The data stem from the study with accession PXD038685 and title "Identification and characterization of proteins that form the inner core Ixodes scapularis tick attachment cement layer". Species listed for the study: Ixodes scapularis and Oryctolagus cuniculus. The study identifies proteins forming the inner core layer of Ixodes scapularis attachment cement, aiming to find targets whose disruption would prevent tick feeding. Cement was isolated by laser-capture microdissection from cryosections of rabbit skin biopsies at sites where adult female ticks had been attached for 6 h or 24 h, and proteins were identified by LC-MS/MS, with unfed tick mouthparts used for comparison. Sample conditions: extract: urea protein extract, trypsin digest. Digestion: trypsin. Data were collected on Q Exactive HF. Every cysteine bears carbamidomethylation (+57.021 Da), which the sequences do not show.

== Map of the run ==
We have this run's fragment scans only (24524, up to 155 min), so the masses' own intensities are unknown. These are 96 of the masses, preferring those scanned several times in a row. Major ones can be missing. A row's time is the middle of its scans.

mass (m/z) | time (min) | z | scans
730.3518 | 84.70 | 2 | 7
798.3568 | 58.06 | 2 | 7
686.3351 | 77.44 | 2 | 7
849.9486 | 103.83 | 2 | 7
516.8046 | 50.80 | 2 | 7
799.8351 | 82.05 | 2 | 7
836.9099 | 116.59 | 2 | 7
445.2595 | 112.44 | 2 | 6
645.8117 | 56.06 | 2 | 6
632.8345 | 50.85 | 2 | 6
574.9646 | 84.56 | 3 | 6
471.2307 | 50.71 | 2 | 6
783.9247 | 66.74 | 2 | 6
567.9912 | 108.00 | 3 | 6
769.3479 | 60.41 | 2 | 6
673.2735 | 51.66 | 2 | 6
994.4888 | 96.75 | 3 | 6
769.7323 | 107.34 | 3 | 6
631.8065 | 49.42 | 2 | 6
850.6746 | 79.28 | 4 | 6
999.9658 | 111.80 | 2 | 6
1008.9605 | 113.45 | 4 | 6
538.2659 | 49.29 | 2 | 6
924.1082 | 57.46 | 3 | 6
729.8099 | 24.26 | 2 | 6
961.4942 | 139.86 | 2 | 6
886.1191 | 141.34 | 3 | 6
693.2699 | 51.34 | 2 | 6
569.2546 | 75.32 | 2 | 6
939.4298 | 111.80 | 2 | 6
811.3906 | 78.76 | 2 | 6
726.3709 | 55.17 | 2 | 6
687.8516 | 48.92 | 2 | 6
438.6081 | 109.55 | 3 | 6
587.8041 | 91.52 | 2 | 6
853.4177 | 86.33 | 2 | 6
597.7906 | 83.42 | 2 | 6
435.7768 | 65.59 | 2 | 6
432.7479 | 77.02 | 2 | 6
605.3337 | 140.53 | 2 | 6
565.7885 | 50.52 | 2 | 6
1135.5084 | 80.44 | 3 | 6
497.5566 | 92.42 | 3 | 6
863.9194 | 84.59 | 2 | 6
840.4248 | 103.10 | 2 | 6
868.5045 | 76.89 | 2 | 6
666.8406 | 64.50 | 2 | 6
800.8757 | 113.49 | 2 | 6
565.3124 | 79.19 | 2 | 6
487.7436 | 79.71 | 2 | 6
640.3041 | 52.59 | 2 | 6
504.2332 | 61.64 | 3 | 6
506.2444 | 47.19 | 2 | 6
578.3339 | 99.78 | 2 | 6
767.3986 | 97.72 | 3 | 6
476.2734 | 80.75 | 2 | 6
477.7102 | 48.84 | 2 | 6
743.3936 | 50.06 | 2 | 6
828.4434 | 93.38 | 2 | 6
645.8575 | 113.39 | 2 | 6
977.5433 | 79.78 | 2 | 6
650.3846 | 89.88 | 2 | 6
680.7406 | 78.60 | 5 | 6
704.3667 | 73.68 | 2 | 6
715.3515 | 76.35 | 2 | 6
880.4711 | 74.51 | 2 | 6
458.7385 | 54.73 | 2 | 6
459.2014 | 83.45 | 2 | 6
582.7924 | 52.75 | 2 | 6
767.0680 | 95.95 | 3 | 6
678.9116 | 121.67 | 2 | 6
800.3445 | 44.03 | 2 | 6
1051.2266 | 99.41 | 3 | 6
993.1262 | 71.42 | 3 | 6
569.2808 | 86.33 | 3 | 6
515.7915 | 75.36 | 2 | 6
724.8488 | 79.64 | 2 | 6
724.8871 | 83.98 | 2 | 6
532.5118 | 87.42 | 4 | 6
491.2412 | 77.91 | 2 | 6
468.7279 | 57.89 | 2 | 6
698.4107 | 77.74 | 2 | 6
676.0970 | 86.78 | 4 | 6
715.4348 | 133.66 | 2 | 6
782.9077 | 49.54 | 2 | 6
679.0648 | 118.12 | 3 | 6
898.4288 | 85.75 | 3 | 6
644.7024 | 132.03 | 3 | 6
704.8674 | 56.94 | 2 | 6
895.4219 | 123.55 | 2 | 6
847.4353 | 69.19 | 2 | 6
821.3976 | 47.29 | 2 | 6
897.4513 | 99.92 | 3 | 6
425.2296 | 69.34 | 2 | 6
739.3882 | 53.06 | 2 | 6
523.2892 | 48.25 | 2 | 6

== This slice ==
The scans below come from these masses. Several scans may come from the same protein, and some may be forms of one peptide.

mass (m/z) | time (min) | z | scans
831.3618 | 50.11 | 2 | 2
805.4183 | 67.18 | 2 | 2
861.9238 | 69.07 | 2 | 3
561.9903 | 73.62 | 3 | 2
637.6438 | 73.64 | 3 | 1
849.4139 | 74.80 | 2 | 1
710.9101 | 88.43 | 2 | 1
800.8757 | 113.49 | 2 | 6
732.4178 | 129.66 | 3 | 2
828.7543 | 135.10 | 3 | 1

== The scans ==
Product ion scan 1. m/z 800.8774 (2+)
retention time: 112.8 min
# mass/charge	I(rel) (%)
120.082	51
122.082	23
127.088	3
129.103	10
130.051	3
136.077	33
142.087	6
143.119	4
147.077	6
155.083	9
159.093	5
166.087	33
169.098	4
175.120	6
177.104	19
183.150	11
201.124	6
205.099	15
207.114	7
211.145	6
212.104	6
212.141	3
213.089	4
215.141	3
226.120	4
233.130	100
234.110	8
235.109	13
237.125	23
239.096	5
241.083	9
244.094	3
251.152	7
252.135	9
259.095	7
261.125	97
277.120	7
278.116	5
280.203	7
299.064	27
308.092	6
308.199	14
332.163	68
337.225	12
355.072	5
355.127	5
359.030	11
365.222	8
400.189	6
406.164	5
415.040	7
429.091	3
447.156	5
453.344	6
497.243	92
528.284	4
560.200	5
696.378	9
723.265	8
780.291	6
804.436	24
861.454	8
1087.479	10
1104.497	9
Annotated peaks: none
Peptide candidates: unassigned

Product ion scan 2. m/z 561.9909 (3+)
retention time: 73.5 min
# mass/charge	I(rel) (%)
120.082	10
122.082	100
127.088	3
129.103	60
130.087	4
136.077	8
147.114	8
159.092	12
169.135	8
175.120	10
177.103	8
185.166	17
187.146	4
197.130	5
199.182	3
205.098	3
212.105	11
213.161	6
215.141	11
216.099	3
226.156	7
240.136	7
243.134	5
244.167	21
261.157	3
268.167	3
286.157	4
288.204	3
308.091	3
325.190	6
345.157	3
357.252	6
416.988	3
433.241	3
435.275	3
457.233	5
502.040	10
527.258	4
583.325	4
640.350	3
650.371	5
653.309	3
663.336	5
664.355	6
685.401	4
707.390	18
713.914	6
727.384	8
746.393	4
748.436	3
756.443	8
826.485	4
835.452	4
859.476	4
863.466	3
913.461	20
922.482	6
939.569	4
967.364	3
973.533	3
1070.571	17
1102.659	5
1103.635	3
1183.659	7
Annotated peaks: 129.103 -> y1-H2O+, 130.087 -> y1-NH3+, 136.077 -> imm Y, 147.114 -> y1+, 226.156 -> y2-H2O+, 240.136 -> b2-H2O+, 244.167 -> y2+, 357.252 -> y3+, 664.355 -> b11++, 713.914 -> y12++, 727.384 -> b6-H2O+, 826.485 -> y7+, 939.569 -> y8+
Peptide candidates:
1. [+42.0106]-SKPNIYLTRPDIPK, probability 90%
From: Glyoxylate reductase/hydroxypyruvate reductase (8031760, B7PV15)

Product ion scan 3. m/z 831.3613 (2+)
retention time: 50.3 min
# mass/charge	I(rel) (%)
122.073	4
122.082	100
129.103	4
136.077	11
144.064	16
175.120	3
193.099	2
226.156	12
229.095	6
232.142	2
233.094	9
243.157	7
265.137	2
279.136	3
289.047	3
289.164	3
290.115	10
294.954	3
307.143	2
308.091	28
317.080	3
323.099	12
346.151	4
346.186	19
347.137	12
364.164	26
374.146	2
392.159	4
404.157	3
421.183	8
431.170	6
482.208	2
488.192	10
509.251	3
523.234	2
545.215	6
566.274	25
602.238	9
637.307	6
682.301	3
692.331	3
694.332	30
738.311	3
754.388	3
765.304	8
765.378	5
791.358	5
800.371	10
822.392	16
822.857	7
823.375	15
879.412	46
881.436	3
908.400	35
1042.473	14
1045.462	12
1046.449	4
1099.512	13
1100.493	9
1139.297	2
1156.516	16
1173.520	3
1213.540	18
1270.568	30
Annotated peaks: 136.077 -> imm Y, 175.120 -> y1+, 193.099 -> a2+, 229.095 -> int(GGGG), 232.142 -> y2+, 289.164 -> y3+, 346.186 -> y4+, 364.164 -> a5+, 374.146 -> b5-H2O+, 392.159 -> b5+, 431.170 -> b6-H2O+, 765.304 -> b10-H2O+, 822.392 -> y10+, 879.412 -> y11+, 1213.540 -> y15+, 1270.568 -> y16+
Peptide candidates:
1. GYGGGGYGGGGYGGAGAGGGR, probability 75%
2. GYGGGGGYGGGYGGAGAGGGR, probability 10%
The order of two neighbouring residues is in doubt.
From: Cuticular protein, putative (IscW_ISCW002955, B7PDK3), if the peptide is right

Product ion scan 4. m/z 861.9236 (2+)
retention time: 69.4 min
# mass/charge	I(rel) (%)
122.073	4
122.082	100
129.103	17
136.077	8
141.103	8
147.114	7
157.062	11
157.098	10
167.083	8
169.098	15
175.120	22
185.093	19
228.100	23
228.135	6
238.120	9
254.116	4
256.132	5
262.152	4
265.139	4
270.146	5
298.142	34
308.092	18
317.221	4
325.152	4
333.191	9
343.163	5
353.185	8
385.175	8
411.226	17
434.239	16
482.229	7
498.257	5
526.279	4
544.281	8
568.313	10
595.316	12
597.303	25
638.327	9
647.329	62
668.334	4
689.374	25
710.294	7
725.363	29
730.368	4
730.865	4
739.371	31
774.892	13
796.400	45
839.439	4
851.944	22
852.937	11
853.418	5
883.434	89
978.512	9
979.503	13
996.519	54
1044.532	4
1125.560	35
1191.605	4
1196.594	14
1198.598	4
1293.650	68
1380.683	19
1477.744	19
Annotated peaks: 136.077 -> imm Y, 141.103 -> int(AP-CO), 157.062 -> b2-H2O+, 157.098 -> int(PS-CO), 167.083 -> int(PS-H2O), 169.098 -> int(AP), 175.120 -> y1+, 185.093 -> int(PS), 228.100 -> b3-H2O+, 238.120 -> int(SAP-H2O), 256.132 -> int(SAP), 262.152 -> y2+, 298.142 -> int(PAE), 325.152 -> b4-H2O+, 333.191 -> y3+, 343.163 -> b4+, 353.185 -> int(APSP), 385.175 -> int(SPAE), 411.226 -> int(PAEL), 434.239 -> y4+, 482.229 -> int(PSPAE), 498.257 -> int(PAELS), 595.316 -> int(PSPAEL), 597.303 -> y5+, 638.327 -> y12-H2O++, 647.329 -> y12++, 725.363 -> y6+, 730.368 -> y14-H2O++, 730.865 -> y14-NH3++, 739.371 -> y14++, 774.892 -> y15++, 796.400 -> y7+, 853.418 -> precursor-NH3++, 883.434 -> y8+, 978.512 -> y9-H2O+, 996.519 -> y9+, 1125.560 -> y10+, 1196.594 -> y11+, 1293.650 -> y12+, 1380.683 -> y13+, 1477.744 -> y14+
Peptide candidates:
1. SSAPSPAELSAQYTASR, probability 99%
From: Cuticular protein, putative (IscW_ISCW002955, B7PDK3)

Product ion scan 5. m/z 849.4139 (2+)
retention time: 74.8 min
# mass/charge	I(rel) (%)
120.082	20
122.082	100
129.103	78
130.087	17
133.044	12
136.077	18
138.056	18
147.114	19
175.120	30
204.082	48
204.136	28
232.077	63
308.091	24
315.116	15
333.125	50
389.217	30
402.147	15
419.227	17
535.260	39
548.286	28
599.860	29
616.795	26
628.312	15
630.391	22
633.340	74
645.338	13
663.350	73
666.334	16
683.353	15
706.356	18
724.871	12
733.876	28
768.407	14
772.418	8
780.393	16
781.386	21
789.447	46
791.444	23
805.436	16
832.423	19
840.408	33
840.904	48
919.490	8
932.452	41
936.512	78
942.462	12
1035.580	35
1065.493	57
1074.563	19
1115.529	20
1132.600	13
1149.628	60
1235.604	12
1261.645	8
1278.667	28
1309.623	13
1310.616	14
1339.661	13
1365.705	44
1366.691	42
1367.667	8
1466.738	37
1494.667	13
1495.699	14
Annotated peaks: none
Peptide candidates: no peptide assigned

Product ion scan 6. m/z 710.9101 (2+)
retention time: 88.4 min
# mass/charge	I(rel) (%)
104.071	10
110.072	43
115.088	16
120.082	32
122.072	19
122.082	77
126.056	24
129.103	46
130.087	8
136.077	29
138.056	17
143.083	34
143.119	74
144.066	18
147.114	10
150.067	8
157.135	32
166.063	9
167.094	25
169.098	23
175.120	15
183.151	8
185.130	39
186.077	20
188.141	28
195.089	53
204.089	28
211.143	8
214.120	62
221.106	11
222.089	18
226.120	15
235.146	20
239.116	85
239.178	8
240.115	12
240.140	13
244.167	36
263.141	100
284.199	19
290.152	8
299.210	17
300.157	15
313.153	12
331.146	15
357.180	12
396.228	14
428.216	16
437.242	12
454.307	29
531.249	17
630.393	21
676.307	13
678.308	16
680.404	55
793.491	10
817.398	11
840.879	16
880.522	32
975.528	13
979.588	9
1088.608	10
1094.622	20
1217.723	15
Annotated peaks: 115.088 -> a2+, 129.103 -> y1-H2O+, 130.087 -> y1-NH3+, 143.083 -> b2+, 147.114 -> y1+, 214.120 -> b3+, 244.167 -> y2+, 300.157 -> int(AID), 437.242 -> int(LPEP), 454.307 -> y4+, 680.404 -> y6+, 793.491 -> y7+, 880.522 -> y8+, 979.588 -> y9+, 1094.622 -> y10+
Peptide candidates:
1. AAAIDVSLPEPLPK, probability 99%
From: Glyoxylate reductase/hydroxypyruvate reductase (8031760, B7PV15)

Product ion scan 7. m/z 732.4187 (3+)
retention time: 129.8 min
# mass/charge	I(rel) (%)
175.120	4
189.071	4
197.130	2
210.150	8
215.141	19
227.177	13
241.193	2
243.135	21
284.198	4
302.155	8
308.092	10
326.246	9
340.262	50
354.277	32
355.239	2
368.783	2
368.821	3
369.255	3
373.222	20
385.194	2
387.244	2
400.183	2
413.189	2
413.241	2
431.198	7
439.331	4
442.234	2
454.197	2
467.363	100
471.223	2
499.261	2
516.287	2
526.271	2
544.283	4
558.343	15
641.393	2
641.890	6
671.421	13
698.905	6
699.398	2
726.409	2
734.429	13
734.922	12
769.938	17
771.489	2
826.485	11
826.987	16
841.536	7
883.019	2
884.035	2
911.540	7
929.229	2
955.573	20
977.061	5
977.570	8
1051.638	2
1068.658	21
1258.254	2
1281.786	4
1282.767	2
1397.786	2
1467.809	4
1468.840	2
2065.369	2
Annotated peaks: 175.120 -> y1+, 189.071 -> int(MG), 215.141 -> a2+, 227.177 -> int(LL), 243.135 -> b2+, 284.198 -> int(GLL), 302.155 -> int(MGL), 355.239 -> int(GLLA), 373.222 -> y3+, 400.183 -> int(ADNV), 413.189 -> b4-H2O+, 431.198 -> b4+, 442.234 -> int(DNVI), 516.287 -> a5+, 526.271 -> b5-H2O+, 544.283 -> b5+, 558.343 -> y5+, 641.393 -> y12++, 671.421 -> y6+, 698.905 -> y13++, 726.409 -> precursor-H2O+++, 734.429 -> y14++, 769.938 -> y15++, 826.485 -> y16++, 826.987 -> y16++ isotope, 841.536 -> y8+, 883.019 -> y17++, 911.540 -> y18++, 955.573 -> y9+, 977.061 -> y19++, 977.570 -> y19++ isotope, 1051.638 -> y10-NH3+, 1068.658 -> y10+, 1281.786 -> y12+
Peptide candidates:
1. IEMGLLAADNVINAVLGKPTR, probability 99%
From: Glyoxylate reductase/hydroxypyruvate reductase (8031760, B7PV15)

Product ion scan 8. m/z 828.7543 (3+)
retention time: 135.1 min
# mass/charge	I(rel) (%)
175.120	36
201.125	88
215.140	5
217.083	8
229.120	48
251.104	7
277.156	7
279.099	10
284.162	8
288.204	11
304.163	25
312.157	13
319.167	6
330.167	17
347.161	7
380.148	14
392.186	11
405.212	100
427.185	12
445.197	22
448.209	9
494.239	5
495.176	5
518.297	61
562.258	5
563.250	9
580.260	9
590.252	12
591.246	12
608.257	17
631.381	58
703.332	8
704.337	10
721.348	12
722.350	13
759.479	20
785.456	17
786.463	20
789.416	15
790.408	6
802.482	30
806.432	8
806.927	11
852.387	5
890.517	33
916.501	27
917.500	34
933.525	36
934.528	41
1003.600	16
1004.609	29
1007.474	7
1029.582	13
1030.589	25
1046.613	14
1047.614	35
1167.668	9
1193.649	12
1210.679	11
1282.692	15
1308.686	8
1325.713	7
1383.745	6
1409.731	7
Annotated peaks: 175.120 -> y1+, 288.204 -> y2+, 591.246 -> b5-H2O+, 704.337 -> b6-H2O+, 789.416 -> y7+
Peptide candidates:
1. TENTYLIPELCFLTGLTDDIR, probability 30%
From: Putative translation initiation factor 2c eif-2c (A0A4D5RJW1), if the peptide is right

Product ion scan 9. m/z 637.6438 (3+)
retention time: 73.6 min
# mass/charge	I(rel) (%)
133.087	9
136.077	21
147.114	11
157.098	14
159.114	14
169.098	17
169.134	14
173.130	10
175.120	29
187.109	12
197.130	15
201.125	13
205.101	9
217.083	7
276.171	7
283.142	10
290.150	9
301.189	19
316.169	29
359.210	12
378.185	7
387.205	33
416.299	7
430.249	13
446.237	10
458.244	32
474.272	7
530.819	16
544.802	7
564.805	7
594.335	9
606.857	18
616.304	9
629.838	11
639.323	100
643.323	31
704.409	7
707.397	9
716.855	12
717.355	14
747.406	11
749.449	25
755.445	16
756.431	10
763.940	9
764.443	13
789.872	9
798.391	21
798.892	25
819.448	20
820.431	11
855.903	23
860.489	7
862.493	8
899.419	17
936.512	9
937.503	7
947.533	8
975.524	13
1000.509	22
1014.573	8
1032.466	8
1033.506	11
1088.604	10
Annotated peaks: 136.077 -> imm Y, 173.130 -> a2+, 175.120 -> y1+, 201.125 -> b2+, 446.237 -> y4+, 643.323 -> y11++, 716.855 -> y12++, 717.355 -> y12++ isotope, 789.872 -> y13-NH3++, 798.391 -> y13++, 798.892 -> y13++ isotope, 855.903 -> y14++, 899.419 -> y15++
Peptide candidates:
1. LSDYFPRPYPNDEAAR, probability 99%
From: Cytochrome c1, heme protein, mitochondrial (A0A4D5RAW5)

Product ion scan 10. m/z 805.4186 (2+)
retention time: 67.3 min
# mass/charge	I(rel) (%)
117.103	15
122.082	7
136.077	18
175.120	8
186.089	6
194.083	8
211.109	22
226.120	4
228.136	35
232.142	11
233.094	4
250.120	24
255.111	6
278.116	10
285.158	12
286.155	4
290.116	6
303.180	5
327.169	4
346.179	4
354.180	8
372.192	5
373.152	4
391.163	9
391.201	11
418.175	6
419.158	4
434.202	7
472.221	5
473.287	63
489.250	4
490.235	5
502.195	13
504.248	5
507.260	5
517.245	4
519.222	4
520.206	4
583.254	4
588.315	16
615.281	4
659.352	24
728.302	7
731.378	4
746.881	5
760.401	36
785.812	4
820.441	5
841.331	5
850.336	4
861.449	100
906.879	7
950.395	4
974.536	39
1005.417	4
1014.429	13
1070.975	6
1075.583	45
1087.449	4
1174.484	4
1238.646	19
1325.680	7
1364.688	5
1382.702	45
Annotated peaks: 136.077 -> imm Y, 175.120 -> y1+, 186.089 -> int(QG), 211.109 -> b2-NH3+, 228.136 -> b2+, 285.158 -> b3+, 286.155 -> y2-NH3+, 303.180 -> y2+, 354.180 -> b4-H2O+, 372.192 -> b4+, 473.287 -> y4+, 517.245 -> b5-H2O+, 588.315 -> y5+, 659.352 -> y6+, 731.378 -> b7-H2O+, 746.881 -> y14-H2O++, 760.401 -> y7+, 861.449 -> y8+, 974.536 -> y9+, 1075.583 -> y10+, 1238.646 -> y11+, 1325.680 -> y12+, 1364.688 -> y13-H2O+, 1382.702 -> y13+
Peptide candidates:
1. VQGSYTITTADGLQR, probability 99%
From: Cuticular protein, putative (IscW_ISCW002955, B7PDK3)

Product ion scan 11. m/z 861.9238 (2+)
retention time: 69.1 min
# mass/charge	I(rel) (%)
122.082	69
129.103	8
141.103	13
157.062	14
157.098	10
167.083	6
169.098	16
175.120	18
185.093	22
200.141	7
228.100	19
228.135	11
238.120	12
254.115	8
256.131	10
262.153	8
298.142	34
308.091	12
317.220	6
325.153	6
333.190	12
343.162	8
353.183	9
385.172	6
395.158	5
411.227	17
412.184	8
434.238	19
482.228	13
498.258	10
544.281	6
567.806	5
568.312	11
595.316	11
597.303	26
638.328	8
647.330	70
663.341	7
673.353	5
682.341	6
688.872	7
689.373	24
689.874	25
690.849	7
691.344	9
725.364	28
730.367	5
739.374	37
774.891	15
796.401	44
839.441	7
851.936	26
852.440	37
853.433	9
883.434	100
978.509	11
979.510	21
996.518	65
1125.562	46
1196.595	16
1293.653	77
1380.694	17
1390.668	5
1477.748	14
Same precursor as scan 4 and at about the same time. The peaks in common include that scan's y10+, y11+, y12+, y12++, y13+, y14+, y14++ and y15++.
Annotated peaks: 141.103 -> int(AP-CO), 157.062 -> b2-H2O+, 157.098 -> int(PS-CO), 167.083 -> int(PS-H2O), 169.098 -> int(AP), 175.120 -> y1+, 185.093 -> int(PS), 228.100 -> b3-H2O+, 238.120 -> int(SAP-H2O), 256.131 -> int(SAP), 262.153 -> y2+, 298.142 -> int(PAE), 325.153 -> b4-H2O+, 333.190 -> y3+, 343.162 -> b4+, 353.183 -> int(APSP), 385.172 -> int(SPAE), 411.227 -> int(PAEL), 412.184 -> b5-H2O+, 434.238 -> y4+, 482.228 -> int(PSPAE), 498.258 -> int(PAELS), 595.316 -> int(PSPAEL), 597.303 -> y5+, 638.328 -> y12-H2O++, 647.330 -> y12++, 690.849 -> y13++, 725.364 -> y6+, 730.367 -> y14-H2O++, 739.374 -> y14++, 774.891 -> y15++, 796.401 -> y7+, 883.434 -> y8+, 978.509 -> y9-H2O+, 996.518 -> y9+, 1125.562 -> y10+, 1196.595 -> y11+, 1293.653 -> y12+, 1380.694 -> y13+, 1390.668 -> b14+, 1477.748 -> y14+
Peptide candidates:
1. SSAPSPAELSAQYTASR, probability 99%
From: Cuticular protein, putative (IscW_ISCW002955, B7PDK3)

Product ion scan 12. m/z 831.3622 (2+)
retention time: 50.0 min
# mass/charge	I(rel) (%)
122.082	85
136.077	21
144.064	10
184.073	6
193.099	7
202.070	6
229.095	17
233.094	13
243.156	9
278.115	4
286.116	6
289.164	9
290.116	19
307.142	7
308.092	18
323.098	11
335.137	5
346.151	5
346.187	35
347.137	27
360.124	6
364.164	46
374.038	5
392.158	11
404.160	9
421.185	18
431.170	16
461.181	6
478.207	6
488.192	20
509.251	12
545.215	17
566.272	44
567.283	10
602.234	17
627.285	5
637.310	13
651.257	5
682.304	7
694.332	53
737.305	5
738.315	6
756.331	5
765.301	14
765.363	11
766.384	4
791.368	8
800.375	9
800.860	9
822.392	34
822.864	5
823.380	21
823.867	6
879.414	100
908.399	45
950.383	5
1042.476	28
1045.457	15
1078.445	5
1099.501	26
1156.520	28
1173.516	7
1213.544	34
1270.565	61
Annotated peaks: 136.077 -> imm Y, 193.099 -> a2+, 229.095 -> int(GGGG), 278.115 -> b3+, 289.164 -> y3+, 307.142 -> a4+, 335.137 -> b4+, 346.187 -> y4+, 364.164 -> a5+, 392.158 -> b5+, 431.170 -> b6-H2O+, 651.257 -> b8-H2O+, 765.301 -> b10-H2O+, 822.392 -> y10+, 879.414 -> y11+, 1213.544 -> y15+, 1270.565 -> y16+
Peptide candidates:
1. GYGGGGYGGGGYGGAGAGGGR, probability 70%
2. GYGGGGGYGGGYGGAGAGGGR, probability 20%
The order of two neighbouring residues is in doubt.
From: Cuticular protein, putative (IscW_ISCW002955, B7PDK3), if the peptide is right

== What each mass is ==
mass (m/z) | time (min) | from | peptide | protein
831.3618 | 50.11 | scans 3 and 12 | GYGGGGYGGGGYGGAGAGGGR (uncertain) | Cuticular protein, putative (B7PDK3), if the peptide is right
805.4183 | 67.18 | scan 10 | VQGSYTITTADGLQR | Cuticular protein, putative (B7PDK3)
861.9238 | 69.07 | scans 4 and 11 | SSAPSPAELSAQYTASR | Cuticular protein, putative (B7PDK3)
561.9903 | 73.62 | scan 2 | [+42.0106]-SKPNIYLTRPDIPK | Glyoxylate reductase/hydroxypyruvate reductase (B7PV15)
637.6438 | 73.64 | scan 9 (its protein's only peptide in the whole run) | LSDYFPRPYPNDEAAR | Cytochrome c1, heme protein, mitochondrial (A0A4D5RAW5) (rests on one peptide)
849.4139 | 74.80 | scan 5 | unknown | -
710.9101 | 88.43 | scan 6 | AAAIDVSLPEPLPK | Glyoxylate reductase/hydroxypyruvate reductase (B7PV15)
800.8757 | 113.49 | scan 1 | unknown | -
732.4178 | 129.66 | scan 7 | IEMGLLAADNVINAVLGKPTR | Glyoxylate reductase/hydroxypyruvate reductase (B7PV15)
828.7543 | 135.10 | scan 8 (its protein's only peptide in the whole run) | TENTYLIPELCFLTGLTDDIR (only a guess) | Putative translation initiation factor 2c eif-2c (A0A4D5RJW1), if the peptide is right (rests on one peptide)

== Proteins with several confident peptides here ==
- Scans 2, 6 and 7: 3 peptides of Glyoxylate reductase/hydroxypyruvate reductase (8031760, B7PV15). These scans cover residues 2-15, 261-274 and 299-319 of its 325 residues.
- Scans 4, 10 and 11: 2 peptides of Cuticular protein, putative (IscW_ISCW002955, B7PDK3). These scans cover residues 26-40 and 74-90 of its 166 residues. Scans 3 and 12 may belong here too.